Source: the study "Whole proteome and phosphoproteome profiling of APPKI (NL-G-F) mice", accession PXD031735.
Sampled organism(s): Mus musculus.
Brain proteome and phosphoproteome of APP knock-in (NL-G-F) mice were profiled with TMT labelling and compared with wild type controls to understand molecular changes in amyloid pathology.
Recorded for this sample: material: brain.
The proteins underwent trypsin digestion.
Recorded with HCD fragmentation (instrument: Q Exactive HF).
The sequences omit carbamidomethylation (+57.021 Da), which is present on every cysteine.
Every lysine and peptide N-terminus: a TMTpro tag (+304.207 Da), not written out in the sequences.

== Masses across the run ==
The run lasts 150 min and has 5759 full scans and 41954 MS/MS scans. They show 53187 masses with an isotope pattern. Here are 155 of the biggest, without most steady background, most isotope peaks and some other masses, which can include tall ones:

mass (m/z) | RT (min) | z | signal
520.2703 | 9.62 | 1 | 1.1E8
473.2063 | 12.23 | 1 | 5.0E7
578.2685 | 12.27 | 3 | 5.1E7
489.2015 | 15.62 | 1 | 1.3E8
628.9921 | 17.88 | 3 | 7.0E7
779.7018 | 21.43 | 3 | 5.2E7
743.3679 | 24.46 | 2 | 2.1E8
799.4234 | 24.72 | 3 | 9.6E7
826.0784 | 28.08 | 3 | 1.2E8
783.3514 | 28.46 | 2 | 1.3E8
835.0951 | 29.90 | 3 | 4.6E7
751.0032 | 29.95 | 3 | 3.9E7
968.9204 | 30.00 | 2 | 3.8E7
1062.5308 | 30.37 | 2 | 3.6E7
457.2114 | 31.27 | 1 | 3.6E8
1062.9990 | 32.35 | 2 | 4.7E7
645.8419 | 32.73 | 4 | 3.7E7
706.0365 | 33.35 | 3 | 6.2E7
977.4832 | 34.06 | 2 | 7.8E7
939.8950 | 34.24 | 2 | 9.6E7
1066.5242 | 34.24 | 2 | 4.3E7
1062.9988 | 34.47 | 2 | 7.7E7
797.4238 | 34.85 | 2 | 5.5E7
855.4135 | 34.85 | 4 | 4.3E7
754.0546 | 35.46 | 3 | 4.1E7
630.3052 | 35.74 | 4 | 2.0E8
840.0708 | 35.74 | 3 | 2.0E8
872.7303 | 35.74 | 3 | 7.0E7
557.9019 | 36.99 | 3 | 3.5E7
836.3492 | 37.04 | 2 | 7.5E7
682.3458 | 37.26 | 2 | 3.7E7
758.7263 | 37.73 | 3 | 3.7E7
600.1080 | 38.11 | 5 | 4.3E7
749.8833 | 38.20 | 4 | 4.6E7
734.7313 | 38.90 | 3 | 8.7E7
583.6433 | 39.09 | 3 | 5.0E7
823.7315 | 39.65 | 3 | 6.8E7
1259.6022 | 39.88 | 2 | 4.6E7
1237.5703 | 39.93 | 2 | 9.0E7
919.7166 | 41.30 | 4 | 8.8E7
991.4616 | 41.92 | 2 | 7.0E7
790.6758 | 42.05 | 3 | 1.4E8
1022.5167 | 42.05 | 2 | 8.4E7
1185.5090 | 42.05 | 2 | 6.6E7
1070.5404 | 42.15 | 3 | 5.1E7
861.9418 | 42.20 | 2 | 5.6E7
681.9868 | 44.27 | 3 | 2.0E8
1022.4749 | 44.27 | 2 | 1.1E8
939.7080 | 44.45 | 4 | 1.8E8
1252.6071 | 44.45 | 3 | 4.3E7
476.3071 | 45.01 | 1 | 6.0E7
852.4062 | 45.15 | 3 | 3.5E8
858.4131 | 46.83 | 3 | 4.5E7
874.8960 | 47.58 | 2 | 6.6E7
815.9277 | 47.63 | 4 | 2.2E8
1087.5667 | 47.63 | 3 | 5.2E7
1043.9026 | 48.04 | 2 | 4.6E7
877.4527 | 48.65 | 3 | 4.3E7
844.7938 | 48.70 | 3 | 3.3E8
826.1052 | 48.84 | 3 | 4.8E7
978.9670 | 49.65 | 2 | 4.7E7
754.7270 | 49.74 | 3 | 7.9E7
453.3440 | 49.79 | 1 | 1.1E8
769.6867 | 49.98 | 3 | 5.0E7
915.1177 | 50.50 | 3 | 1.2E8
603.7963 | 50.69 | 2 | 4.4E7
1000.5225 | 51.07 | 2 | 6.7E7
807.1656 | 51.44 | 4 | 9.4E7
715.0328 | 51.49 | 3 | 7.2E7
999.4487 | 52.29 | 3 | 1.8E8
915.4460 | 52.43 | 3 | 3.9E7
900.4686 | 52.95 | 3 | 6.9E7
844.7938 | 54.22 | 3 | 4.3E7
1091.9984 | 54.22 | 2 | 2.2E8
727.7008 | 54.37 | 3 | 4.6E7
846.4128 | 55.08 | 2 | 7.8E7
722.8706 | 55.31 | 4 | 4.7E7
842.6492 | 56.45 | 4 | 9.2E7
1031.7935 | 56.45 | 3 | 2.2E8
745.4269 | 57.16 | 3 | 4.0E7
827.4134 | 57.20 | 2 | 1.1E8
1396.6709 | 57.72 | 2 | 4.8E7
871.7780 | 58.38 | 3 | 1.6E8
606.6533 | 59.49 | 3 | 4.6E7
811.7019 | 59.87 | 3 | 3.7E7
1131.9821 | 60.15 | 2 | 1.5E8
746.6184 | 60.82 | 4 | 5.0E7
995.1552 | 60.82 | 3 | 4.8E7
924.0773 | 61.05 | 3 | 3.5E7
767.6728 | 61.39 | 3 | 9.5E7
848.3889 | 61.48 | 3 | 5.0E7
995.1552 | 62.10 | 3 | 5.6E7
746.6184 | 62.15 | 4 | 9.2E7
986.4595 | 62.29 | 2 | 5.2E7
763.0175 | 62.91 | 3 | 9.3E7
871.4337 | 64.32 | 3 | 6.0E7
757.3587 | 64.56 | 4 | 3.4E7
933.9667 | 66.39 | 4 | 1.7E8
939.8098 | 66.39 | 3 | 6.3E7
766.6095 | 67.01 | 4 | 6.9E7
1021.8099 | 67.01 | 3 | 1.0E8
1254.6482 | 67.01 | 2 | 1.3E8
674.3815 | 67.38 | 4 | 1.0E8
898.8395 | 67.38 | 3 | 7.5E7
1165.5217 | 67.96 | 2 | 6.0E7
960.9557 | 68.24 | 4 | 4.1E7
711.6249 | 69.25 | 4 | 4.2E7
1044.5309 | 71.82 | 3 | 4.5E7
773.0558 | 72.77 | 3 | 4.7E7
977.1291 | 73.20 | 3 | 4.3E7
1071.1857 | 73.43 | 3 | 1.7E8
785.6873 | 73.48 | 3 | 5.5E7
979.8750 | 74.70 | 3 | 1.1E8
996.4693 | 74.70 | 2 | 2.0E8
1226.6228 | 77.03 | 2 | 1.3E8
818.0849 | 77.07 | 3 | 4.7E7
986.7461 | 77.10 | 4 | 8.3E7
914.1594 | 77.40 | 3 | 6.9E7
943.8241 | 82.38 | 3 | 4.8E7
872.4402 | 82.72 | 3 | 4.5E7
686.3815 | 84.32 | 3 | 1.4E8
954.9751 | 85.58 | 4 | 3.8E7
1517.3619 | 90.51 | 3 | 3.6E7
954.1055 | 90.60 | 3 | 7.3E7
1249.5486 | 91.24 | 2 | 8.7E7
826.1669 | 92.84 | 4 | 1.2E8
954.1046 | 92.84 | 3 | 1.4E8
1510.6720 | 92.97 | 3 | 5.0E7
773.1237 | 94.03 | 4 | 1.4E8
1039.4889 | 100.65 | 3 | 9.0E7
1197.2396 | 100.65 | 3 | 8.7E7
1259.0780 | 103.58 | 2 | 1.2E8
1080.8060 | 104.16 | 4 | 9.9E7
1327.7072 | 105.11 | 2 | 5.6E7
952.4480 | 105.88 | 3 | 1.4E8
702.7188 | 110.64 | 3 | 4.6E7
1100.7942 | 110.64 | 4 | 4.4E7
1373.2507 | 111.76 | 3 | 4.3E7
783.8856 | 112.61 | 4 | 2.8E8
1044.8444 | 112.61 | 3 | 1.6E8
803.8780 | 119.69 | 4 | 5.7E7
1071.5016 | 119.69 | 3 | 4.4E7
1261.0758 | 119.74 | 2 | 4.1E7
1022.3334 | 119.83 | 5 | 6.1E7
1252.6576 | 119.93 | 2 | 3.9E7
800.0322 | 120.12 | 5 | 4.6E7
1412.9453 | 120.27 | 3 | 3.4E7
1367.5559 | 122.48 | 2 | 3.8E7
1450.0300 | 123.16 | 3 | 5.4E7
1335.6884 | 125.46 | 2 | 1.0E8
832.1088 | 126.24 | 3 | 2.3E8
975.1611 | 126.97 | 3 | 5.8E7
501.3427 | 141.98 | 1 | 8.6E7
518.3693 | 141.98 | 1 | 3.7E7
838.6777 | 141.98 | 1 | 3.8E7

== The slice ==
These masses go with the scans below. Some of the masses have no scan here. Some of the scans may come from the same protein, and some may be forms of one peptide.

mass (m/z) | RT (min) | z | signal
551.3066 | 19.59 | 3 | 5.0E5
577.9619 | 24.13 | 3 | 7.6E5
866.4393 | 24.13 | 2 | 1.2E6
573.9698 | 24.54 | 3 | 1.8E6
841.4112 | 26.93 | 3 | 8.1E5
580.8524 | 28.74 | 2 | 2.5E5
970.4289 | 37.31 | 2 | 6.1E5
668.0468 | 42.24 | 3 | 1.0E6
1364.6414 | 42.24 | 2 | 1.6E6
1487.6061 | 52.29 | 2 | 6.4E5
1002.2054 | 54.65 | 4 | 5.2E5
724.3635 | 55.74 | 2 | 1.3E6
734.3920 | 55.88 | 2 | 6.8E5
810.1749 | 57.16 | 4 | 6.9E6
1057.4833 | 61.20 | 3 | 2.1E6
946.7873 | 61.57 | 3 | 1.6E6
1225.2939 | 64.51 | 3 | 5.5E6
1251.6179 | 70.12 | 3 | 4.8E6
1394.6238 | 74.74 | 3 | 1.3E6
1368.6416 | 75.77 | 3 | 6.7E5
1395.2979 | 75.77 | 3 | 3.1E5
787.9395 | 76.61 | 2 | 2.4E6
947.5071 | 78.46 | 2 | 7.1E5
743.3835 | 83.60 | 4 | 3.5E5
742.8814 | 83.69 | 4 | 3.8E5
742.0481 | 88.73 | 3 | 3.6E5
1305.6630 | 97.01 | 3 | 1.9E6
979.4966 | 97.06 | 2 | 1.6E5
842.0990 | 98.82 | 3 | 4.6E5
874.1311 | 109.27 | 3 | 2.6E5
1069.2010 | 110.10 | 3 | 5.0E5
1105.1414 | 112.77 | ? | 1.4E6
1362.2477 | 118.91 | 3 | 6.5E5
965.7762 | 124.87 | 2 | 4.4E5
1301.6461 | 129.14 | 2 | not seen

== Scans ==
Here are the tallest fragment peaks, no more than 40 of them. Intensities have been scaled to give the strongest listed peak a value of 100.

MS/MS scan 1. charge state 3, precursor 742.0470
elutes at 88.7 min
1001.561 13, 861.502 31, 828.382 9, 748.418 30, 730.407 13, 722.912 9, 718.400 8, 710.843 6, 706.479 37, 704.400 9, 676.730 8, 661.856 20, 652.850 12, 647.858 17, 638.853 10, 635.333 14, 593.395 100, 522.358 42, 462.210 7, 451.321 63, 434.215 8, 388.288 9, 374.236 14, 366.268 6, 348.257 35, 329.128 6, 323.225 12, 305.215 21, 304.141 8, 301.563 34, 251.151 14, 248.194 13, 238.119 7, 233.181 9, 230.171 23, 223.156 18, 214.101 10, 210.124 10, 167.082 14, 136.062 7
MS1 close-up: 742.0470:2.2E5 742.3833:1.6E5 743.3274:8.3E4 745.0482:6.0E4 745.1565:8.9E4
Annotated peaks:
y1	451.321
y2	522.358
y3	593.395
y4	706.479
b4-H3PO4	635.333
b5-H3PO4	748.418
b5-H2O	828.382
b6-H3PO4	861.502
b11-H3PO4^2	710.843
HI-CO internal	223.156
HI internal	251.151
intact tag	305.215
Best candidate: S(+79.97)SSSLLAS(+79.97)PSHIAAK
ID confidence: low
Close rivals: S(+79.97)SSSLLASPS(+79.97)HIAAK, very low; SSS(+79.97)SLLAS(+79.97)PSHIAAK, very low; SS(+79.97)SSLLAS(+79.97)PSHIAAK, very low
Too few site-determining ions to place the modification firmly.
From: Extended synaptotagmin-2 (Esyt2, Q3TZZ7)

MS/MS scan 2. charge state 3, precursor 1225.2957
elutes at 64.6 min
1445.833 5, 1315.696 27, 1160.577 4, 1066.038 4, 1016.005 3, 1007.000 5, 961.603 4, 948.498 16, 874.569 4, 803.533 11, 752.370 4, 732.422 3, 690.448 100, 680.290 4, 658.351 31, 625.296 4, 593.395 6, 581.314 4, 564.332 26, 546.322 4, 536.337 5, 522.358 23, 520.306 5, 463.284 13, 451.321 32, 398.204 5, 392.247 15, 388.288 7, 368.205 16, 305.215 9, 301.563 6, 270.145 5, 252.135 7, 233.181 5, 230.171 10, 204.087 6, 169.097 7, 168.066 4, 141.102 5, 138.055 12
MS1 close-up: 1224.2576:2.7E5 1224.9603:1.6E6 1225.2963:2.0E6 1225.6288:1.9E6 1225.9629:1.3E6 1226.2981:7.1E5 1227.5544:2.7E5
Annotated peaks:
y1	451.321
y2	522.358
y3	593.395
y4	690.448
y5	803.533
y6	874.569
y7	961.603
y12	1445.833
b1	392.247
b2	463.284
b3	564.332
b5	732.422
b7	948.498
b9^2	581.314
b3-H2O	546.322
b11-H3PO4	1315.696
b11-H3PO4^2	658.351
b18-H3PO4^2	1016.005
a3	536.337
PA-CO internal	141.102
PA internal	169.097
ATP-H2O internal	252.135
ATP internal	270.145
PATQ internal	398.204
intact tag	305.215
Best candidate: SATPATDGRAT(+79.97)PATEESTVPATQSSALPAAK via the M+1 peak
ID confidence: fairly high
From: CaM kinase-like vesicle-associated protein (Camkv, Q3UHL1)

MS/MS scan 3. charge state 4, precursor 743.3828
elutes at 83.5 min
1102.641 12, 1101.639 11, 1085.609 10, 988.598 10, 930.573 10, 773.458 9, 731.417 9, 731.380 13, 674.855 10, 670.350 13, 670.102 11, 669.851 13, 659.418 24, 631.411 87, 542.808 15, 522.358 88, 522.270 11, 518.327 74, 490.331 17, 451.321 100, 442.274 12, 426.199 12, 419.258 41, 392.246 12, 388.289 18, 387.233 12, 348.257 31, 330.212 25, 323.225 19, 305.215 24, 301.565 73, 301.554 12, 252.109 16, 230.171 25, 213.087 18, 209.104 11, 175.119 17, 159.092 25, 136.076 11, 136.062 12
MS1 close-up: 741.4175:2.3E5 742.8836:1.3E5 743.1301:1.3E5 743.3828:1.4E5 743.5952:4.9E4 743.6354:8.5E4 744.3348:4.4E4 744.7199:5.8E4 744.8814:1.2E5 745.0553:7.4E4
Annotated peaks:
y1	451.321
y2	522.358
y3	659.418
y3^2	330.212
y4	773.458
y4^2	387.233
y7^2	542.808
b1	419.258
b2	518.327
b3	631.411
b5	930.573
b7	1101.639
a2	490.331
HA internal	209.104
PD internal	213.087
NH internal	252.109
PDVN internal	426.199
Imm-Y	136.076
Imm-W	159.092
intact tag	305.215
b7+i	1102.641
Best candidate: NVIIWGNHS(+79.97)STQYPDVNHAK via the M+2 peak
ID confidence: very low
Close rivals: NVIIWGNHSS(+79.97)TQYPDVNHAK via the M+2 peak, very low; NVIIWGNHSSTQY(+79.97)PDVNHAK via the M+2 peak, very low; NVIIWGNHSST(+79.97)QYPDVNHAK via the M+2 peak, very low
Too few site-determining ions to place the modification firmly.
From: Malate dehydrogenase, cytoplasmic (Mdh1, P14152)

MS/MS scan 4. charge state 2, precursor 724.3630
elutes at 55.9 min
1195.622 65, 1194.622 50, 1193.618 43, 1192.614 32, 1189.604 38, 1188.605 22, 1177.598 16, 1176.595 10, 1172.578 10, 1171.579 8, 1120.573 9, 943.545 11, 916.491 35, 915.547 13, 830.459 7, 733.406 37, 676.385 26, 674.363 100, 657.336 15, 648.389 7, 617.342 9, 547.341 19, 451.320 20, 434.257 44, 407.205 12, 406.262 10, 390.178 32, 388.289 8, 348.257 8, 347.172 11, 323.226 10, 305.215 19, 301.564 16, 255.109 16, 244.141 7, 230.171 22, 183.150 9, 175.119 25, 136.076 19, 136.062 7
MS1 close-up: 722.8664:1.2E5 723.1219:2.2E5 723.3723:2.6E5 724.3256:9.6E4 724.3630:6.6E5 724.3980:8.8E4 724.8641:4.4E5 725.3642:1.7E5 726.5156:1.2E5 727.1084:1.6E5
Annotated peaks:
y1	175.119
b1	434.257
b2	547.341
b3	676.385
b4	733.406
b5	830.459
b6	943.545
y2-H3PO4	244.141
y3-H3PO4	407.205
y5-H3PO4	617.342
y6-H3PO4	674.363
y8-H3PO4	916.491
a1	406.262
a3	648.389
a6	915.547
Imm-Y	136.076
intact tag	305.215
Best candidate: ELEGPIYS(+79.97)R
ID confidence: high
From: SLIT-ROBO Rho GTPase-activating protein 2 (Srgap2, Q91Z67)

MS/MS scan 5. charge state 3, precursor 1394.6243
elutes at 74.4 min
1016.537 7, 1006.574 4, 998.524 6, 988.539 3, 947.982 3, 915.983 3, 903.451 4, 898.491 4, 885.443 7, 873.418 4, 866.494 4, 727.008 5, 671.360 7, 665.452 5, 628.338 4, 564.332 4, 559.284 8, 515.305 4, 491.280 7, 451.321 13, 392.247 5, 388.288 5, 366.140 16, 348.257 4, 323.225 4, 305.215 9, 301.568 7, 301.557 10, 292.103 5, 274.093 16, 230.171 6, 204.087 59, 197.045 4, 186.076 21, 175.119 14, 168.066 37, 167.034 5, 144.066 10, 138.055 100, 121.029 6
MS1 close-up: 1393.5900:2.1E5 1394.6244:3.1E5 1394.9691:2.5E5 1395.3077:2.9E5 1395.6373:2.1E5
Annotated peaks: none
Best candidate: no reliable match

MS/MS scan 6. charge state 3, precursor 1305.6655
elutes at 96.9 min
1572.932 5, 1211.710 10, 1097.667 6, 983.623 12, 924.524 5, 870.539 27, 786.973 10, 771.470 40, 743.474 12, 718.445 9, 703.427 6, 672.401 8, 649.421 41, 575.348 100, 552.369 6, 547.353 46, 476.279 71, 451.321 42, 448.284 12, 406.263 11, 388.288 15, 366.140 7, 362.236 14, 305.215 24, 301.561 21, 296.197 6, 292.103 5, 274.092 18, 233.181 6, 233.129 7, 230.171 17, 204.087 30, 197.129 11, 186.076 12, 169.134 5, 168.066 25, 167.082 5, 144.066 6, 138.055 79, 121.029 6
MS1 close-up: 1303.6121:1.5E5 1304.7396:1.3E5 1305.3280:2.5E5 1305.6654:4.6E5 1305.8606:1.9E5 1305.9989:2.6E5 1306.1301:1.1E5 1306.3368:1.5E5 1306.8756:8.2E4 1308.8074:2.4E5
Annotated peaks:
y1	451.321
y2	552.369
y3	649.421
b1	362.236
b2	476.279
b3	575.348
b4	672.401
b5	771.470
b6	870.539
b7	983.623
b8	1097.667
b9	1211.710
y4-H3PO4	718.445
a2	448.284
a3	547.353
a5	743.474
VP-CO internal	169.134
VP internal	197.129
VPV internal	296.197
intact tag	305.215
Best candidate: GNVPVVLNNPYSENEQS(+79.97)PASGKQS(+79.97)PTK via the M+1 peak
ID confidence: low
Close rivals: GNVPVVLNNPYSENEQSPAS(+79.97)GKQS(+79.97)PTK via the M+1 peak, very low; GNVPVVLNNPYS(+79.97)ENEQSPASGKQS(+79.97)PTK via the M+1 peak, very low; GNVPVVLNNPY(+79.97)SENEQSPASGKQS(+79.97)PTK via the M+1 peak, very low
Too few site-determining ions to place the modification firmly.
From: Nitric oxide synthase 1 (Nos1, Q9Z0J4)

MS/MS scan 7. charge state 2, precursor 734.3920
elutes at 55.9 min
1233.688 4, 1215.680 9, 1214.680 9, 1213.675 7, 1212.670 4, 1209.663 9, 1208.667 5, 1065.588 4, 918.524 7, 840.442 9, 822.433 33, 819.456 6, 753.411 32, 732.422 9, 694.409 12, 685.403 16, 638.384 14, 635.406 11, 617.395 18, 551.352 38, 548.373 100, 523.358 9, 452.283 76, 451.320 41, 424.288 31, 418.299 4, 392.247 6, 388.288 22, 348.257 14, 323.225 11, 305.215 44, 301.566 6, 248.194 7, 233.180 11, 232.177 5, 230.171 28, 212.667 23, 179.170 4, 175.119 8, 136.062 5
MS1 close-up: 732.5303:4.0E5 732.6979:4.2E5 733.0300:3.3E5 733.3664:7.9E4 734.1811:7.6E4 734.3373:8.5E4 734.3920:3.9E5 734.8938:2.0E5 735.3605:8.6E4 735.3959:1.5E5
Annotated peaks:
y1	451.320
y2	548.373
b1	452.283
b2	551.352
b3	638.384
b4	753.411
y3-H3PO4	617.395
y4-H3PO4	732.422
y5-H3PO4	819.456
y6-H3PO4	918.524
b5-H3PO4	822.433
a1	424.288
a2	523.358
precursor-H3PO4^2	685.403
intact tag	305.215
Best candidate: FVSDS(+79.97)PK
ID confidence: high
From: Myosin phosphatase Rho-interacting protein (Mprip, Q5SWZ5)

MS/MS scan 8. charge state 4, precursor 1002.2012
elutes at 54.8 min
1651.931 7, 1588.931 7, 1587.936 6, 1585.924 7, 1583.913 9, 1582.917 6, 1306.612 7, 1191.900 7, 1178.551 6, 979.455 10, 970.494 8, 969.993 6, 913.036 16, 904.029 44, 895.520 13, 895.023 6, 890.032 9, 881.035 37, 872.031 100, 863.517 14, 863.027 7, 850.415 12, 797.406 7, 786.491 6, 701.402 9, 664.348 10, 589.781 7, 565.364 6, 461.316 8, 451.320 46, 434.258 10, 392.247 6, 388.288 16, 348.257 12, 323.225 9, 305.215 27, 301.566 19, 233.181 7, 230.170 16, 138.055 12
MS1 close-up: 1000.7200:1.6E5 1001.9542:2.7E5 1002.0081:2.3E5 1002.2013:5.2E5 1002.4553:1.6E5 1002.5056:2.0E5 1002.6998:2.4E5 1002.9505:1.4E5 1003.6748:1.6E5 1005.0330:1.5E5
Annotated peaks:
y1	451.320
b1	434.258
b3	664.348
b5	850.415
b6	979.455
b8	1178.551
b9	1306.612
intact tag	305.215
Best candidate: ETEGEEQAQYM(+15.99)HVGS(+79.97)CQHLS(+79.97)SSAEELRK via the M+1 peak
ID confidence: very low
Close rivals: ETEGEEQAQYM(+15.99)HVGS(+79.97)CQHLSS(+79.97)SAEELRK via the M+1 peak, very low; ETEGEEQAQYM(+15.99)HVGSCQHLS(+79.97)S(+79.97)SAEELRK via the M+1 peak, very low; ETEGEEQAQYM(+15.99)HVGS(+79.97)CQHLSSS(+79.97)AEELRK via the M+1 peak, very low
Too few site-determining ions to place the modification firmly.
From: Potassium voltage-gated channel subfamily A member 3 (Kcna3, P16390), if the peptide is right

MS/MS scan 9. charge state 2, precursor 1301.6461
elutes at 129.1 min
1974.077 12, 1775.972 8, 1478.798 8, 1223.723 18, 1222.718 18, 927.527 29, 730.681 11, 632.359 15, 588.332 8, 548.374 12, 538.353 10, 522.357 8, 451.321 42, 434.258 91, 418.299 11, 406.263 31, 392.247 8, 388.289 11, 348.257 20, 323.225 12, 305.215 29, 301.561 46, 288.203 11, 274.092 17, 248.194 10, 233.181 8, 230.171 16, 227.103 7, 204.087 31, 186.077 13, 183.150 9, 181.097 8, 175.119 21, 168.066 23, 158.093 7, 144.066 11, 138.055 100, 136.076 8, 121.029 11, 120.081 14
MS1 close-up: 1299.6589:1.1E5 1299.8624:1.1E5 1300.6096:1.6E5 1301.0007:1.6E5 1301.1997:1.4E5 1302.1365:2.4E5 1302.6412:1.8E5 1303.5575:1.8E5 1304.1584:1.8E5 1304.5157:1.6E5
Annotated peaks:
y1	175.119
y2	288.203
y8	927.527
b1	434.258
b3	632.359
y1-NH3	158.093
y11-H3PO4	1222.718
a1	406.263
intact tag	305.215
y11-H3PO4+i	1223.723
Best candidate: EPTPS(+79.97)IASDIS(+79.97)LPIATQELR
ID confidence: medium
Close rivals: EPTPSIAS(+79.97)DIS(+79.97)LPIATQELR, very low
Too few site-determining ions to place the modification firmly.
From: Extended synaptotagmin-2 (Esyt2, Q3TZZ7)

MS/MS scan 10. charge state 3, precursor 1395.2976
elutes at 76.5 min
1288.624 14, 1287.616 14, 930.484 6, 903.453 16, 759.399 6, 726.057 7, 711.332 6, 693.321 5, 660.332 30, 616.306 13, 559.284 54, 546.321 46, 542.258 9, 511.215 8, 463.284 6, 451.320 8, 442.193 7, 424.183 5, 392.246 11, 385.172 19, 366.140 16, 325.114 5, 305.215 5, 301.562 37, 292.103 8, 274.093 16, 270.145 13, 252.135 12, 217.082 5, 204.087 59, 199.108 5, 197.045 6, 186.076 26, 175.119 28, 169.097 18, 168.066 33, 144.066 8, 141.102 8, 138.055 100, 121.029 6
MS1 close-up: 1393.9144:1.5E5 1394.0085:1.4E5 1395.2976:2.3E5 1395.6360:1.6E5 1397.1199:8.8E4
Annotated peaks:
y1	175.119
y5	559.284
y6	660.332
y7	759.399
y9	903.453
y13	1287.616
b1	392.246
b2	463.284
y5-NH3	542.258
b3-H3PO4	546.321
b7-H3PO4	930.484
a3	616.306
PAT-H2O internal	252.135
PAT internal	270.145
PATD internal	385.172
PATDG internal	442.193
intact tag	305.215
y13+i	1288.624
Best candidate: SAT(+79.97)PATDGSATPATDGSVTPATDGSIT(+79.97)PATDGSVTPATDR via the M+2 peak
ID confidence: very low
Close rivals: SAT(+79.97)PATDGSAT(+79.97)PATDGSVTPATDGSITPATDGSVTPATDR via the M+2 peak, very low; SAT(+79.97)PATDGSATPATDGSVT(+79.97)PATDGSITPATDGSVTPATDR via the M+2 peak, very low; SAT(+79.97)PATDGSATPATDGSVTPATDGS(+79.97)ITPATDGSVTPATDR via the M+2 peak, very low
Too few site-determining ions to place the modification firmly.
From: CaM kinase-like vesicle-associated protein (Camkv, Q3UHL1), if the peptide is right

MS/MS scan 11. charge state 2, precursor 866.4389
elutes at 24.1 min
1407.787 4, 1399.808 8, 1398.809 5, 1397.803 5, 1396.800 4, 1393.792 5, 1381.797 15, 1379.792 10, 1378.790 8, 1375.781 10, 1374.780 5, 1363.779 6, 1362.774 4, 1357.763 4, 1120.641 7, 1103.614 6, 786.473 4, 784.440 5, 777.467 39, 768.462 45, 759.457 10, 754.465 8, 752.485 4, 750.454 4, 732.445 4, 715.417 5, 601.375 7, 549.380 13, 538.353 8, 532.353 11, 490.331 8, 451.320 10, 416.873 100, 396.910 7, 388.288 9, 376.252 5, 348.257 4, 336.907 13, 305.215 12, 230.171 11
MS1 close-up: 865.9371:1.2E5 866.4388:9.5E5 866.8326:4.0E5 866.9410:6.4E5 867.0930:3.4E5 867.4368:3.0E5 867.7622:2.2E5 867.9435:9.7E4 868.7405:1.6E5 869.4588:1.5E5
Annotated peaks:
y1	451.320
y2	538.353
y4	752.485
b1	376.252
b2	532.353
b3-H3PO4	601.375
b4-H3PO4	715.417
a1	348.257
intact tag	305.215
Best candidate: ARS(+79.97)NS(+79.97)TLSK
ID confidence: fairly high
From: Potassium voltage-gated channel subfamily A member 3 (Kcna3, P16390)

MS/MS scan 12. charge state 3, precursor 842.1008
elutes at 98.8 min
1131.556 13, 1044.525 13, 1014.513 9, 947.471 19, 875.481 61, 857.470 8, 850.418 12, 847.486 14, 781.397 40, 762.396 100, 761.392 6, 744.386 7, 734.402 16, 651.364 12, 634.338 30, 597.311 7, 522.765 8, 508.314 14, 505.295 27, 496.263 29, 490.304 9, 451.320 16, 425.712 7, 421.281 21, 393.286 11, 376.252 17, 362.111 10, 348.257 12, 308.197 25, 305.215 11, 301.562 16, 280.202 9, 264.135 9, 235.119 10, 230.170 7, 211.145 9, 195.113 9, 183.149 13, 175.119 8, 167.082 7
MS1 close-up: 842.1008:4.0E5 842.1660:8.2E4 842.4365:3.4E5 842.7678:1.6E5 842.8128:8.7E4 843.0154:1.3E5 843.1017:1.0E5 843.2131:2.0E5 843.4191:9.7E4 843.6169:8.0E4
Annotated peaks:
y1	175.119
y4	496.263
y5	597.311
y7	781.397
b1	376.252
b2	505.295
b3	634.338
b4	762.396
b5	875.481
y8-H3PO4	850.418
y8-H3PO4^2	425.712
y9-H3PO4	947.471
y10-H3PO4	1044.525
y10-H3PO4^2	522.765
y11-H3PO4	1131.556
b4-H2O	744.386
b5-H2O	857.470
a1	348.257
a4	734.402
a5	847.486
LP-CO internal	183.149
PP internal	195.113
LP internal	211.145
PH internal	235.119
LPP internal	308.197
PPS(+79.97) internal	362.111
LPPL internal	421.281
PPLLS internal	508.314
intact tag	305.215
Best candidate: AEEQLPPLLSPPS(+79.97)PSTPHSR
ID confidence: high
From: Myosin phosphatase Rho-interacting protein (Mprip, Q5SWZ5)

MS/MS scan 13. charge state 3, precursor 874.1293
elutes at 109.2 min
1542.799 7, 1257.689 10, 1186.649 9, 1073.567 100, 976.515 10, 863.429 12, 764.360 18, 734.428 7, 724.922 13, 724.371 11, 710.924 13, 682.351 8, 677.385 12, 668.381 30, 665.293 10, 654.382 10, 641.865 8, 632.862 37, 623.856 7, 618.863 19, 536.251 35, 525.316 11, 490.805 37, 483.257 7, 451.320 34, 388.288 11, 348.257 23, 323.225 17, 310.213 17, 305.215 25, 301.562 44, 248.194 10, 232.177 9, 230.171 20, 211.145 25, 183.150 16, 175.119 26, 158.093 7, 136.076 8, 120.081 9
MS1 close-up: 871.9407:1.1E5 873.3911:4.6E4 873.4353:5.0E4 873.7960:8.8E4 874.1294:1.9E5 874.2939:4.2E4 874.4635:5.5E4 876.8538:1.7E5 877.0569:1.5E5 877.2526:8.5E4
Annotated peaks:
y1	175.119
b3^2	490.805
y1-NH3	158.093
b4-H3PO4^2	525.316
b6-H3PO4^2	632.862
b7-H3PO4^2	668.381
b8-H3PO4^2	724.922
PLV internal	310.213
intact tag	305.215
Best candidate: KQDS(+79.97)SQAIPLVVESCIR via the M+2 peak
ID confidence: low
From: SLIT-ROBO Rho GTPase-activating protein 2 (Srgap2, Q91Z67), if the peptide is right

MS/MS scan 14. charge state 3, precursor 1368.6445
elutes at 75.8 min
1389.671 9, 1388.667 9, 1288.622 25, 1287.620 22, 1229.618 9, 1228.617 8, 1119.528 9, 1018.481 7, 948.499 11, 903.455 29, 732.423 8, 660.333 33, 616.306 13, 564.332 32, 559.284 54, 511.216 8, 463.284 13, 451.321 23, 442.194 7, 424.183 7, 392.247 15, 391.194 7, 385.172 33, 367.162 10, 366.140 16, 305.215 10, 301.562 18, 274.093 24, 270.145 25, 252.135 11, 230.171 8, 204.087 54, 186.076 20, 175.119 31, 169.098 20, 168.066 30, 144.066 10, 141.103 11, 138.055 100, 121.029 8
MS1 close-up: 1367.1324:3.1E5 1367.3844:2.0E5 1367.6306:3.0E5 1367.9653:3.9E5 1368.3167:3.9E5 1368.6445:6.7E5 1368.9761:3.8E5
Annotated peaks:
y1	175.119
y3	391.194
y5	559.284
y6	660.333
y9	903.455
y10	1018.481
y11	1119.528
y13	1287.620
y14	1388.667
b1	392.247
b2	463.284
b3	564.332
b5	732.423
b7	948.499
ATP-H2O internal	252.135
ATP internal	270.145
PATD internal	385.172
PATDG internal	442.194
intact tag	305.215
y13+i	1288.622
y14+i	1389.671
Best candidate: SATPATDGSAT(+79.97)PATDGSVTPATDGSITPATDGSVTPATDR via the M+2 peak
ID confidence: very low
Close rivals: SATPATDGSATPATDGSVT(+79.97)PATDGSITPATDGSVTPATDR via the M+2 peak, very low; SATPATDGS(+79.97)ATPATDGSVTPATDGSITPATDGSVTPATDR via the M+2 peak, very low; SATPATDGSATPATDGSVTPATDGS(+79.97)ITPATDGSVTPATDR via the M+2 peak, very low
Too few site-determining ions to place the modification firmly.
From: CaM kinase-like vesicle-associated protein (Camkv, Q3UHL1), if the peptide is right

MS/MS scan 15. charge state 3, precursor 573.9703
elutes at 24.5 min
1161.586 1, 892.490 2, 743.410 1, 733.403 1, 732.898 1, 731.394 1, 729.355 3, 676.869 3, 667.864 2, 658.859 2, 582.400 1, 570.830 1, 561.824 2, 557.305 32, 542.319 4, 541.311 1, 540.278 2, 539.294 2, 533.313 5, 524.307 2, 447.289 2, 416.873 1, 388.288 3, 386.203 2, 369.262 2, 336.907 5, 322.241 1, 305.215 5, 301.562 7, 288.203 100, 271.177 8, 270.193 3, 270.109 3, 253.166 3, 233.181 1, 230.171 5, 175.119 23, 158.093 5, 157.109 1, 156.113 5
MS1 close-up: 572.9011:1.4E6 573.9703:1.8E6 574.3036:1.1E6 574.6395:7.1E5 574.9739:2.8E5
Annotated peaks:
y1	175.119
y2	288.203
y5	557.305
y7	729.355
b1^2	369.262
y1-H2O	157.109
y1-NH3	158.093
y2-H2O	270.193
y2-NH3	271.177
y3-NH3	386.203
y5-H2O	539.294
y5-NH3	540.278
b3-H3PO4^2	447.289
b5-H3PO4^2	533.313
b6-H3PO4^2	561.824
b8-H3PO4^2	667.864
precursor-H3PO4^3	541.311
DGP internal	270.109
intact tag	305.215
Best candidate: KSS(+79.97)GDGPDLR
ID confidence: medium
Close rivals: KS(+79.97)SGDGPDLR, very low
Too few site-determining ions to place the modification firmly.
From: Nitric oxide synthase 1 (Nos1, Q9Z0J4)

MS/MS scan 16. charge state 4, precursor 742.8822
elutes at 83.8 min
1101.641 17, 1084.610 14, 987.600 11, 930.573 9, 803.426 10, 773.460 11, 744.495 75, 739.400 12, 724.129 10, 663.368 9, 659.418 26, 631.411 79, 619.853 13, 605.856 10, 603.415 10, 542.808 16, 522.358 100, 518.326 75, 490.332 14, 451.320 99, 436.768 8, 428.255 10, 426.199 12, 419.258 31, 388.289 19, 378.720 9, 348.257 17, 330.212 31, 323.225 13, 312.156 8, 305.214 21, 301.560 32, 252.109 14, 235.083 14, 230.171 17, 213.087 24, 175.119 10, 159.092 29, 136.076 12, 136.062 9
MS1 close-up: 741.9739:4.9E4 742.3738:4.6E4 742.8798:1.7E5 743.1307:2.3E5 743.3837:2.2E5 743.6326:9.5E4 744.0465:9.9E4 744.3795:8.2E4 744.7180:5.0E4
Annotated peaks:
y1	451.320
y2	522.358
y3	659.418
y3^2	330.212
y4	773.460
y5^2	436.768
y7	1084.610
y7^2	542.808
b1	419.258
b2	518.326
b3	631.411
b4	744.495
b5	930.573
b6	987.600
b7	1101.641
b8^2	619.853
b9^2	663.368
y4-NH3^2	378.720
y5-NH3^2	428.255
a2	490.332
a3	603.415
PD internal	213.087
NH internal	252.109
PDV internal	312.156
PDVN internal	426.199
Imm-Y	136.076
Imm-W	159.092
intact tag	305.214
Best candidate: NVIIWGNHSS(+79.97)TQYPDVNHAK
ID confidence: low
Close rivals: NVIIWGNHSST(+79.97)QYPDVNHAK, very low; NVIIWGNHSSTQY(+79.97)PDVNHAK, very low; NVIIWGNHS(+79.97)STQYPDVNHAK, very low
Too few site-determining ions to place the modification firmly.
From: Malate dehydrogenase, cytoplasmic (Mdh1, P14152)

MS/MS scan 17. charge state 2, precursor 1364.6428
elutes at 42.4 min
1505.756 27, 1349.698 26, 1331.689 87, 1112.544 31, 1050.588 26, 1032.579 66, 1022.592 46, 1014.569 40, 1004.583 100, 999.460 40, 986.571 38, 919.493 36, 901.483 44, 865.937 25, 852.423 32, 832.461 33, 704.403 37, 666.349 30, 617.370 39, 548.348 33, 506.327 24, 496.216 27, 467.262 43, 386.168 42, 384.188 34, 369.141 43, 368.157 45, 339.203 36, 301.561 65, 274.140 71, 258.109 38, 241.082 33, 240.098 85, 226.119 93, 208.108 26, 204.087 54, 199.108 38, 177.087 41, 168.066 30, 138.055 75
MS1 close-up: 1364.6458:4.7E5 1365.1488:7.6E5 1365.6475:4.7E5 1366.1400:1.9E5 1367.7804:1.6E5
Annotated peaks:
y2	177.087
y3	274.140
b2	548.348
y4-H2O	384.188
b3-H3PO4	617.370
b4-H3PO4	704.403
b5-H3PO4	832.461
b6-H3PO4	919.493
b6-H2O	999.460
b7-H3PO4	1032.579
b7-H2O	1112.544
b10-H3PO4	1331.689
b12-H3PO4	1505.756
b14-H3PO4^2	865.937
PQL internal	339.203
QQE-H2O internal	368.157
QQE internal	386.168
PQLQ internal	467.262
Best candidate: SRS(+79.97)SQSLPSDSSPQLQQEQPTG
ID confidence: medium
Close rivals: S(+79.97)RSSQSLPSDSSPQLQQEQPTG, very low; SRSS(+79.97)QSLPSDSSPQLQQEQPTG, very low
Too few site-determining ions to place the modification firmly.
From: Synaptojanin-1 (Synj1, Q8CHC4)

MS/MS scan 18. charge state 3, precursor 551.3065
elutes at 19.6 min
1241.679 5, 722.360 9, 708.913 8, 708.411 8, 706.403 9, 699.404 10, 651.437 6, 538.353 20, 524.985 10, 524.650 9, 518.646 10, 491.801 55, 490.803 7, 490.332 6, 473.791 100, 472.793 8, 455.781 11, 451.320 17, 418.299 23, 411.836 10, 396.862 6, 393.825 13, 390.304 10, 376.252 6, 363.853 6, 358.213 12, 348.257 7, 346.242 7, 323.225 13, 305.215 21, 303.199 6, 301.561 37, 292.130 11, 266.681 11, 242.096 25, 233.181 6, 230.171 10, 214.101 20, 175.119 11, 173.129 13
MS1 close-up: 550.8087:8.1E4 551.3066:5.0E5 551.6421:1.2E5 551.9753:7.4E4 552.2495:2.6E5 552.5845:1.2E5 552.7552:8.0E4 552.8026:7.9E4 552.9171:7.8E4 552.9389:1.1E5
Against scan 11, the neutral mass is about 79.97 Da lighter. The peaks in common include that scan's b1, y1 and y2.
Annotated peaks:
y1	451.320
y2	538.353
y3	651.437
b1	376.252
b2^2	266.681
b4-H3PO4^2	358.213
a1	348.257
precursor-H3PO4^3	518.646
intact tag	305.215
Best candidate: ARS(+79.97)NSTLSK
ID confidence: medium
Close rivals: ARSNS(+79.97)TLSK, very low; ARSNST(+79.97)LSK, very low
Too few site-determining ions to place the modification firmly.
From: Potassium voltage-gated channel subfamily A member 3 (Kcna3, P16390)

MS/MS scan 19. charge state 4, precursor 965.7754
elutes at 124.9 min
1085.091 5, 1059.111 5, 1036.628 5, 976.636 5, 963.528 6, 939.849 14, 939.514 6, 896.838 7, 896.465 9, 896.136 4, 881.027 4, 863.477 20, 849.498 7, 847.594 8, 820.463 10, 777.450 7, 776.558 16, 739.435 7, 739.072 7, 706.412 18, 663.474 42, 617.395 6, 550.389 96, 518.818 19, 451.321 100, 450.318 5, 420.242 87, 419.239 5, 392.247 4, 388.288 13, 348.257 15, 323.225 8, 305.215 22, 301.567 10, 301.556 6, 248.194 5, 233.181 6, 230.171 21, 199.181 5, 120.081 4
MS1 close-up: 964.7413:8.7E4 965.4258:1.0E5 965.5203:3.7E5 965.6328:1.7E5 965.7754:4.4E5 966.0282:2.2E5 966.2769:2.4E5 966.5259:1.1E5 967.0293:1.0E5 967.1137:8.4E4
Annotated peaks:
y1	451.321
y2	550.389
y3	663.474
y4	776.558
y5	847.594
y6	976.636
b1	420.242
b4	1036.628
b4^2	518.818
a1	392.247
PSK internal	617.395
intact tag	305.215
Best candidate: DPSKPKGS(+79.97)S(+79.97)QLDVNEEVEALIVK via the M+1 peak
ID confidence: fairly high
From: Multidrug resistance-associated protein 1 (Abcc1, O35379)

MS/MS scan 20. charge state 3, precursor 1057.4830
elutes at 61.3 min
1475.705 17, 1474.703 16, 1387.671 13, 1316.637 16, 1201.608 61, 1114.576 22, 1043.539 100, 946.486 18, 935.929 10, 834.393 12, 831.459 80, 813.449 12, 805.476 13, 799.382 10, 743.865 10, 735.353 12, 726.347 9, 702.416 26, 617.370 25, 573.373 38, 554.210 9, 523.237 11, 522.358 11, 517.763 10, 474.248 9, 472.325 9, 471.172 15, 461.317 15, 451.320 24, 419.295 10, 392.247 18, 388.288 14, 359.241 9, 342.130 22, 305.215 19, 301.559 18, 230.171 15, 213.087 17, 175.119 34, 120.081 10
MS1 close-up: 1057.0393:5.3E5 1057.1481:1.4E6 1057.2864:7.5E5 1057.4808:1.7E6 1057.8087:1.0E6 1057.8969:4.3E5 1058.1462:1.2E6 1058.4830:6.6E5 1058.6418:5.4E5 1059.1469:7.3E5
Annotated peaks:
y1	175.119
y3	359.241
y4	472.325
y5	573.373
y6	702.416
y7	831.459
y8	946.486
y9	1043.539
y10	1114.576
y11	1201.608
y12	1316.637
y13	1387.671
y14	1474.703
b1	461.317
b6^2	523.237
y7-H2O	813.449
b3-H3PO4	617.370
b6-H3PO4^2	474.248
b7-H3PO4^2	517.763
b11-H3PO4^2	735.353
b12-H3PO4^2	799.382
b15-H3PO4^2	935.929
PD internal	213.087
PDE internal	342.130
PDEE internal	471.172
Imm-F	120.081
intact tag	305.215
y14+i	1475.705
Best candidate: RSS(+79.97)SNESFSSNQSADSAPDEETLALR via the M+1 peak
ID confidence: low
Close rivals: RS(+79.97)SSNESFSSNQSADSAPDEETLALR via the M+1 peak, very low; RSSS(+79.97)NESFSSNQSADSAPDEETLALR via the M+1 peak, very low
Too few site-determining ions to place the modification firmly.
From: Uncharacterized protein KIAA0513 (Kiaa0513, Q8R0A7)

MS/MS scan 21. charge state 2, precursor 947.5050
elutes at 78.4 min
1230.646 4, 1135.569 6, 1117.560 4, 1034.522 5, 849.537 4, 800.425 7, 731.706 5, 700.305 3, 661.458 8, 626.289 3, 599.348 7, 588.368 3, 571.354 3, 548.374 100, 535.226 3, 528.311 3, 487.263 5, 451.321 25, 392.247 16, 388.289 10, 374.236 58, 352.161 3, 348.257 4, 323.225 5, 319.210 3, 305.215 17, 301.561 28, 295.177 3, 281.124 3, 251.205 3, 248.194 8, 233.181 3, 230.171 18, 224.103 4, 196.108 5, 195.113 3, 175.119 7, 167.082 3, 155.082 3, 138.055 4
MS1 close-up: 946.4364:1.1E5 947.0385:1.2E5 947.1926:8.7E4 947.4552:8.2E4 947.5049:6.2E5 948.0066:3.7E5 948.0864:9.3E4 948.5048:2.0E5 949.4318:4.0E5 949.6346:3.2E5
Annotated peaks:
y1	451.321
y2	548.374
y3	661.458
y5	849.537
y8^2	599.348
b3	626.289
b3-H3PO4	528.311
b6-H3PO4	800.425
b8-H3PO4	1034.522
b9-H3PO4	1135.569
PG internal	155.082
intact tag	305.215
Best candidate: S(+79.97)PGASNFSTLPK
ID confidence: fairly high
From: Ubiquitin carboxyl-terminal hydrolase 15 (Usp15, Q8R5H1)

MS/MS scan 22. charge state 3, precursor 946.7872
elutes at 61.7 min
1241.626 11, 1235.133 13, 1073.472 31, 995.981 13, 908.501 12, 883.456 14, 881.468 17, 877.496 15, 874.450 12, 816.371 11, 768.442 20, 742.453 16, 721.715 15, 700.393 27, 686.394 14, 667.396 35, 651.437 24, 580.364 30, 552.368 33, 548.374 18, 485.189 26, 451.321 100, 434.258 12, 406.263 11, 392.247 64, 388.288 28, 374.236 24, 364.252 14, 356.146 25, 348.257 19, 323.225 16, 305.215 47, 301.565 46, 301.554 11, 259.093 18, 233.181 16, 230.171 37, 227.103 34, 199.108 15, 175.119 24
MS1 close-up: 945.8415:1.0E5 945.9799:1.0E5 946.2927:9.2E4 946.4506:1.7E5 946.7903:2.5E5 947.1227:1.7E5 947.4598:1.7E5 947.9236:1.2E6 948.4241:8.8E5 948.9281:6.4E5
Annotated peaks:
y1	451.321
y2	552.368
y3	651.437
b1	392.247
b4	742.453
y5-H2O	877.496
b11-H3PO4^2	700.393
a1	364.252
intact tag	305.215
Best candidate: SPPRPS(+79.97)PGSLHY(+79.97)SDEDVTK via the M+1 peak
ID confidence: very low
Close rivals: SPPRPS(+79.97)PGSLHYS(+79.97)DEDVTK via the M+1 peak, very low; SPPRPSPGS(+79.97)LHY(+79.97)SDEDVTK via the M+1 peak, very low; SPPRPSPGS(+79.97)LHYS(+79.97)DEDVTK via the M+1 peak, very low
Too few site-determining ions to place the modification firmly.
From: Protein sidekick-2 (Sdk2, Q6V4S5)

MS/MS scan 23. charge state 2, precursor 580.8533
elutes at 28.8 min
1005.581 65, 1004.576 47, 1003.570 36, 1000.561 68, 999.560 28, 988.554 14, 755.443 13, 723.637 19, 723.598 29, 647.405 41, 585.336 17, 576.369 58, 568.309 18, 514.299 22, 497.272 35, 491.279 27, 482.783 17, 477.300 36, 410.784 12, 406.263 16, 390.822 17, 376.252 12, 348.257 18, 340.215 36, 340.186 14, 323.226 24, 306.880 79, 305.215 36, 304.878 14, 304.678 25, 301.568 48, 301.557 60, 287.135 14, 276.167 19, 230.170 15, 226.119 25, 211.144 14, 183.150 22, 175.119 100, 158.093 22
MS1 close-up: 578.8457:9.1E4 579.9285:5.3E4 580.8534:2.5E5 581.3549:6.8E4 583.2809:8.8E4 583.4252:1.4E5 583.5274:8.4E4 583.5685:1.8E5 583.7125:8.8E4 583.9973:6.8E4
Annotated peaks:
y1	175.119
y4	514.299
y5	585.336
y7	755.443
b1	406.263
b2	477.300
b3	576.369
b4	647.405
y1-NH3	158.093
y2-NH3	287.135
y4-NH3	497.272
y5-NH3	568.309
PIE internal	340.186
intact tag	305.215
Best candidate: TAVAPIER
ID confidence: high
From: ADP/ATP translocase 2 (Slc25a5, P51881) (or a close relative)

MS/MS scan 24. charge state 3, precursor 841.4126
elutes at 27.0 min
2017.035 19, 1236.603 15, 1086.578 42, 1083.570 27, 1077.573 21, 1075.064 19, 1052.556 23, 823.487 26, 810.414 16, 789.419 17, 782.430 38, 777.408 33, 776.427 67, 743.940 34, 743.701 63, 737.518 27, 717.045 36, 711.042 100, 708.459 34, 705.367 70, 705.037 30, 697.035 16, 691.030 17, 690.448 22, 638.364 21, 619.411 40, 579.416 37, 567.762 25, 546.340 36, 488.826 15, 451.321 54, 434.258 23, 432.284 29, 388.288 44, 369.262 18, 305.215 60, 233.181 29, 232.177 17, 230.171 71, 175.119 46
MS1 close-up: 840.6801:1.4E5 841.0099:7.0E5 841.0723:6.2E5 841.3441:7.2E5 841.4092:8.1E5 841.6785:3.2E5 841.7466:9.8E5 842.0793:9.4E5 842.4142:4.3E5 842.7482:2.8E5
Annotated peaks: none
Best candidate: unknown

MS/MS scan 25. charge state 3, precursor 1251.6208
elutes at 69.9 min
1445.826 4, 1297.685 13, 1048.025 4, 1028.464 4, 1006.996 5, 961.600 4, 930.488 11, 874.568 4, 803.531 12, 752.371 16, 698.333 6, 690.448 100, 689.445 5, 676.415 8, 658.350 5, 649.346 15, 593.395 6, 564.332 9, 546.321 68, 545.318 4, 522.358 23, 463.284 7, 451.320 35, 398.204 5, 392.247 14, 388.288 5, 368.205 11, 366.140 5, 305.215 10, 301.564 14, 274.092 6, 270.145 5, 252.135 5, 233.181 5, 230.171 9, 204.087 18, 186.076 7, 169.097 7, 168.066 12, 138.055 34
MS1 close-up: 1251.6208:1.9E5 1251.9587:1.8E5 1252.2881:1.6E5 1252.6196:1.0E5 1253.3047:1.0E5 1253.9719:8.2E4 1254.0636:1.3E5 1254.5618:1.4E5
Annotated peaks:
y1	451.320
y2	522.358
y3	593.395
y4	690.448
y5	803.531
y6	874.568
y7	961.600
y12	1445.826
b1	392.247
b2	463.284
b7	1028.464
b3-H3PO4	546.321
b7-H3PO4	930.488
b11-H3PO4^2	698.333
PA internal	169.097
PAT-H2O internal	252.135
PAT internal	270.145
PATQ internal	398.204
intact tag	305.215
Best candidate: SAT(+79.97)PATDGRAT(+79.97)PATEESTVPATQSSALPAAK
ID confidence: very low
Close rivals: SAT(+79.97)PATDGRATPATEES(+79.97)TVPATQSSALPAAK, very low; SATPAT(+79.97)DGRAT(+79.97)PATEESTVPATQSSALPAAK, very low; SATPAT(+79.97)DGRATPATEES(+79.97)TVPATQSSALPAAK, very low
Too few site-determining ions to place the modification firmly.
From: CaM kinase-like vesicle-associated protein (Camkv, Q3UHL1), if the peptide is right

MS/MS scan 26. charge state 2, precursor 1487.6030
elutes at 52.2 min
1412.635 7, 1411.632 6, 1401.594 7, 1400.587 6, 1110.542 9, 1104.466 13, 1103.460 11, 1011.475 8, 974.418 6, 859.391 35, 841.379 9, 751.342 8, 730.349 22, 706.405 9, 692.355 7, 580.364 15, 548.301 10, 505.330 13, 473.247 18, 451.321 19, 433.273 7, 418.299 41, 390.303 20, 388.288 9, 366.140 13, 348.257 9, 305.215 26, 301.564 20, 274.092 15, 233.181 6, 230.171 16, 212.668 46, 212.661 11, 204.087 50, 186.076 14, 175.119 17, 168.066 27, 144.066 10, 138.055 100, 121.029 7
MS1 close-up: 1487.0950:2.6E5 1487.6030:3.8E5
Annotated peaks:
y1	175.119
b1	418.299
b2	505.330
b4	706.405
a1	390.303
intact tag	305.215
Best candidate: LSSNCS(+79.97)GVEGDVTDEDEGAEM(+15.99)SQ(+0.98)R via the M+1 peak
ID confidence: very low
Close rivals: LSSNCS(+79.97)GVEGDVTDEDEGAEM(+15.99)SQR via the M+2 peak, very low; LSSNCSGVEGDVTDEDEGAEM(+15.99)S(+79.97)QR via the M+2 peak, very low
From: Inactive phospholipase C-like protein 2 (Plcl2, Q8K394), if the peptide is right

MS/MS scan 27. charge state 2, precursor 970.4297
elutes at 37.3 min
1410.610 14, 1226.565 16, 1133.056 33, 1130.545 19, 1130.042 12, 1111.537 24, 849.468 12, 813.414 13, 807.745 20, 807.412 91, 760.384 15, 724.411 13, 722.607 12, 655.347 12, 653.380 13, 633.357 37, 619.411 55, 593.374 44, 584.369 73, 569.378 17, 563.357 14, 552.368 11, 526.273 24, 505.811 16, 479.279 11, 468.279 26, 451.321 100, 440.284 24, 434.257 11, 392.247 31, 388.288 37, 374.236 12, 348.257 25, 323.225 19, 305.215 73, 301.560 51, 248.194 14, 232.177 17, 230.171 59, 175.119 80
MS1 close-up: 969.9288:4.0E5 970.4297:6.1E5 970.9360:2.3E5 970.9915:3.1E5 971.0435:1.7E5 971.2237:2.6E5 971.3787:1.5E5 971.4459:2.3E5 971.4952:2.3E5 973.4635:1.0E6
Annotated peaks:
y1	451.321
y3	653.380
b1	468.279
b3	760.384
a1	440.284
intact tag	305.215
Best candidate: YYEEDS(+79.97)DSDK via the M+1 peak
ID confidence: low
From: E3 ubiquitin-protein ligase Praja-1 (Pja1, O55176), if the peptide is right

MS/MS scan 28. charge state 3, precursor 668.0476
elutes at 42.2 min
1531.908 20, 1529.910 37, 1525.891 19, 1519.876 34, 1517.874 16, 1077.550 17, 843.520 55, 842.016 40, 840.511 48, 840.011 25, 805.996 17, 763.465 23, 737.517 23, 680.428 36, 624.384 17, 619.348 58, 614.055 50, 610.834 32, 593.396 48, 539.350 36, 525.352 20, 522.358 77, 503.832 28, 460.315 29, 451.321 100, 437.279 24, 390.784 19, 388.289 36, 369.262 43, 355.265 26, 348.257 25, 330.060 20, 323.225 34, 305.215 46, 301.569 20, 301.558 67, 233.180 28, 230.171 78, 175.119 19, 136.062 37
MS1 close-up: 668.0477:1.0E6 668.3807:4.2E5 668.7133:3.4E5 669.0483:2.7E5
Annotated peaks:
y1	451.321
y2	522.358
y3	593.396
y4	680.428
b1	737.517
b1^2	369.262
y5-CH4SO	763.465
b3-H3PO4^2	460.315
b4-H3PO4^2	503.832
b5-H3PO4^2	539.350
intact tag	305.215
Best candidate: KLS(+79.97)SAM(+15.99)SAAK
ID confidence: fairly high
Close rivals: KLSS(+79.97)AM(+15.99)SAAK, very low
Too few site-determining ions to place the modification firmly.
From: Malate dehydrogenase, cytoplasmic (Mdh1, P14152)

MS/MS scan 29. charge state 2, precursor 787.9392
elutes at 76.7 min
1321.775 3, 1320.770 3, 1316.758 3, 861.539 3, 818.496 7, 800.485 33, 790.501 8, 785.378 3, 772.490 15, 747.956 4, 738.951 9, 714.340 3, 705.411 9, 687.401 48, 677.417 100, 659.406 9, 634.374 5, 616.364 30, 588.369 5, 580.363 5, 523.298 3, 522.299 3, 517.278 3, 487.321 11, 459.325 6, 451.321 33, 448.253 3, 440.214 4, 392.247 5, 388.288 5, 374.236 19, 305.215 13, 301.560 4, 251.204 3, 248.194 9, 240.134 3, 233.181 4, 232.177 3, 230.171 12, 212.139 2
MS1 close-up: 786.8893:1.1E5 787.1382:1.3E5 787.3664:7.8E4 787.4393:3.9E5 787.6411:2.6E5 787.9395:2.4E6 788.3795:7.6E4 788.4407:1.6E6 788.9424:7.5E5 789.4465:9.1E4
Annotated peaks:
y1	451.321
y2	580.363
y3	677.417
y4	790.501
y5	861.539
b3	714.340
b4	785.378
y3-H2O	659.406
y4-H2O	772.490
b2-H3PO4	487.321
b3-H3PO4	616.364
b4-H3PO4	687.401
b5-H3PO4	800.485
precursor-H3PO4^2	738.951
intact tag	305.215
Best candidate: S(+79.97)LEAIPEK
ID confidence: high
From: Inactive phospholipase C-like protein 2 (Plcl2, Q8K394)

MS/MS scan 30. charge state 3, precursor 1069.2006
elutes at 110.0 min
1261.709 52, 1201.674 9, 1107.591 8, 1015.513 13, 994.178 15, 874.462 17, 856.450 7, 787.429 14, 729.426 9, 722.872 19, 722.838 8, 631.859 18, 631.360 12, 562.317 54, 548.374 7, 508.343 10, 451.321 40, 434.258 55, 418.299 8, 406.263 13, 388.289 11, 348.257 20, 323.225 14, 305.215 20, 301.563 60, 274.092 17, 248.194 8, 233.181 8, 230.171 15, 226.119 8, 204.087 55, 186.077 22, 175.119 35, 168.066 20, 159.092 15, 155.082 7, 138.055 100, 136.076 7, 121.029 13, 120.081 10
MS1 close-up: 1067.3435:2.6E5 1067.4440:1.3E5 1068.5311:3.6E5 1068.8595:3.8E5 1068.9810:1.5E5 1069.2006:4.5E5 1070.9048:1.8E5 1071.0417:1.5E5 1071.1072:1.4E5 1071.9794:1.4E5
Annotated peaks:
y1	175.119
y8	1261.709
y8^2	631.360
b1	434.258
b2	562.317
b4	787.429
b5	874.462
b5-H2O	856.450
a1	406.263
Imm-W	159.092
intact tag	305.215
y8^2+i	631.859
Best candidate: EQPQSSS(+79.97)GESWELLPGKEELER via the M+2 peak
ID confidence: low
Close rivals: EQPQSS(+79.97)SGESWELLPGKEELER via the M+2 peak, very low; EQPQSSSGES(+79.97)WELLPGKEELER via the M+2 peak, very low
Too few site-determining ions to place the modification firmly.
From: E3 ubiquitin-protein ligase Praja-1 (Pja1, O55176)

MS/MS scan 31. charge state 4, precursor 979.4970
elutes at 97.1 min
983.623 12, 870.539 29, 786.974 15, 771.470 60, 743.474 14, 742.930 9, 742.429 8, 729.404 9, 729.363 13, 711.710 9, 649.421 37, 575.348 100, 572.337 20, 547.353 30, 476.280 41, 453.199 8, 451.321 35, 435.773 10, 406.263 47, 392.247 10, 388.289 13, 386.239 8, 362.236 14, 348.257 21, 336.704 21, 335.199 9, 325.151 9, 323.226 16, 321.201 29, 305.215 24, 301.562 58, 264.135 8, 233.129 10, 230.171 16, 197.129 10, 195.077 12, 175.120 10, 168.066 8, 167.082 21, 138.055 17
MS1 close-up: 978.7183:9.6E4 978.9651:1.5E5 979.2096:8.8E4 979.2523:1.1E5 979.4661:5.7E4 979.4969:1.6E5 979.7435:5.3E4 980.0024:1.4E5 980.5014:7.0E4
Annotated peaks:
y1	451.321
y3	649.421
b1	362.236
b2	476.280
b3	575.348
b5	771.470
b6	870.539
b7	983.623
a3	547.353
a5	743.474
VP internal	197.129
intact tag	305.215
Best candidate: GNVPVVLNNPYSENEQS(+79.97)PASGKQS(+79.97)PTK via the M+1 peak
ID confidence: low
Close rivals: GNVPVVLNNPYS(+79.97)ENEQSPASGKQS(+79.97)PTK via the M+1 peak, very low; GNVPVVLNNPYSENEQSPAS(+79.97)GKQS(+79.97)PTK via the M+1 peak, very low; GNVPVVLNNPY(+79.97)SENEQSPASGKQS(+79.97)PTK via the M+1 peak, very low
Too few site-determining ions to place the modification firmly.
From: Nitric oxide synthase 1 (Nos1, Q9Z0J4), if the peptide is right

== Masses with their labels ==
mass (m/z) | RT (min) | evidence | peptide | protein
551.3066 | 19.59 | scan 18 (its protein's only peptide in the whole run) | ARS(+79.97)NSTLSK (site uncertain) | Kcna3 (rests on one peptide)
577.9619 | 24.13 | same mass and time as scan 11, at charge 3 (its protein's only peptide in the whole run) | ARS(+79.97)NS(+79.97)TLSK | Kcna3 (rests on one peptide)
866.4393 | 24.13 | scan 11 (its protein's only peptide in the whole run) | ARS(+79.97)NS(+79.97)TLSK | Kcna3 (rests on one peptide)
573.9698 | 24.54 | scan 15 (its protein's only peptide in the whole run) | KSS(+79.97)GDGPDLR (site uncertain) | Nos1 (rests on one peptide)
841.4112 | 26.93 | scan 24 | unassigned | -
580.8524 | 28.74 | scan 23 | TAVAPIER | Slc25a5 (or a close relative)
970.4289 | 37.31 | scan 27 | YYEEDS(+79.97)DSDK via the M+1 peak (only a guess) | Pja1, if the peptide is right
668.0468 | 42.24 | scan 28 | KLS(+79.97)SAM(+15.99)SAAK (site uncertain) | Mdh1
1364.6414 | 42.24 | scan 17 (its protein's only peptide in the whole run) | SRS(+79.97)SQSLPSDSSPQLQQEQPTG (site uncertain) | Synj1 (rests on one peptide)
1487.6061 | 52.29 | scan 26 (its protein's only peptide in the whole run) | LSSNCS(+79.97)GVEGDVTDEDEGAEM(+15.99)SQ(+0.98)R via the M+1 peak (only a guess) | Plcl2, if the peptide is right (rests on one peptide)
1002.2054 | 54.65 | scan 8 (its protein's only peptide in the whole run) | ETEGEEQAQYM(+15.99)HVGS(+79.97)CQHLS(+79.97)SSAEELRK via the M+1 peak (only a guess) | Kcna3, if the peptide is right (rests on one peptide)
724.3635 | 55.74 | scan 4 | ELEGPIYS(+79.97)R | Srgap2
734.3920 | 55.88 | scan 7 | FVSDS(+79.97)PK | Mprip
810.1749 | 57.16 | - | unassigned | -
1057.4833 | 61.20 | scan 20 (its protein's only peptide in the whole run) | RSS(+79.97)SNESFSSNQSADSAPDEETLALR via the M+1 peak (site uncertain) | Kiaa0513 (rests on one peptide)
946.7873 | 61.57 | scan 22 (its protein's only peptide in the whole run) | SPPRPS(+79.97)PGSLHY(+79.97)SDEDVTK via the M+1 peak (site uncertain) | Sdk2 (rests on one peptide)
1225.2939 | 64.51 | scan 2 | SATPATDGRAT(+79.97)PATEESTVPATQSSALPAAK via the M+1 peak | Camkv
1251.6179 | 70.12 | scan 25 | SAT(+79.97)PATDGRAT(+79.97)PATEESTVPATQSSALPAAK (only a guess) | Camkv, if the peptide is right
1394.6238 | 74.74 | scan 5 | unassigned | -
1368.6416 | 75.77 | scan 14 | SATPATDGSAT(+79.97)PATDGSVTPATDGSITPATDGSVTPATDR via the M+2 peak (only a guess) | Camkv, if the peptide is right
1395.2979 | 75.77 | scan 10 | SAT(+79.97)PATDGSATPATDGSVTPATDGSIT(+79.97)PATDGSVTPATDR via the M+2 peak (only a guess) | Camkv, if the peptide is right
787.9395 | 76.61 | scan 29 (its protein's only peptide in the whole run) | S(+79.97)LEAIPEK | Plcl2 (rests on one peptide)
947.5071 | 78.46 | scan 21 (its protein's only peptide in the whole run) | S(+79.97)PGASNFSTLPK | Usp15 (rests on one peptide)
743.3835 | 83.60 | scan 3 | NVIIWGNHS(+79.97)STQYPDVNHAK via the M+2 peak (site uncertain) | Mdh1
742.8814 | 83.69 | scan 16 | NVIIWGNHSS(+79.97)TQYPDVNHAK (site uncertain) | Mdh1
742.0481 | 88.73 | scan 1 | S(+79.97)SSSLLAS(+79.97)PSHIAAK (site uncertain) | Esyt2
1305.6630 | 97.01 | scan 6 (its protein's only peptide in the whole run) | GNVPVVLNNPYSENEQS(+79.97)PASGKQS(+79.97)PTK via the M+1 peak (site uncertain) | Nos1 (rests on one peptide)
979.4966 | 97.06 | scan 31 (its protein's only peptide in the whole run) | GNVPVVLNNPYSENEQS(+79.97)PASGKQS(+79.97)PTK via the M+1 peak (uncertain) | Nos1, if the peptide is right (rests on one peptide)
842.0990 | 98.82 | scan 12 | AEEQLPPLLSPPS(+79.97)PSTPHSR | Mprip
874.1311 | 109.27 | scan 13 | KQDS(+79.97)SQAIPLVVESCIR via the M+2 peak (only a guess) | Srgap2, if the peptide is right
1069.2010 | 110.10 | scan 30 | EQPQSSS(+79.97)GESWELLPGKEELER via the M+2 peak (site uncertain) | Pja1
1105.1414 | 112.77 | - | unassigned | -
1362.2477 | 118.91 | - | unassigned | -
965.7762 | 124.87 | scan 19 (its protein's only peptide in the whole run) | DPSKPKGS(+79.97)S(+79.97)QLDVNEEVEALIVK via the M+1 peak | Abcc1 (rests on one peptide)
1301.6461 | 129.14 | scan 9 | EPTPS(+79.97)IASDIS(+79.97)LPIATQELR (site uncertain) | Esyt2

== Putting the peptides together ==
- Scans 1 and 9: 2 peptides of Extended synaptotagmin-2 (Esyt2, Q3TZZ7). These scans cover residues 660-694 of its 845 residues.
- Scans 3, 16 and 28: 2 peptides of Malate dehydrogenase, cytoplasmic (Mdh1, P14152). These scans cover residues 180-199 and 239-248 of its 334 residues.
- Scans 6 and 15: 2 peptides of Nitric oxide synthase 1 (Nos1, Q9Z0J4). These scans cover residues 264-290 and 856-865 of its 1429 residues. Scan 31 may belong here too.
- Scans 7 and 12: 2 peptides of Myosin phosphatase Rho-interacting protein (Mprip, Q5SWZ5). These scans cover residues 280-299 and 1064-1070 of its 2269 residues.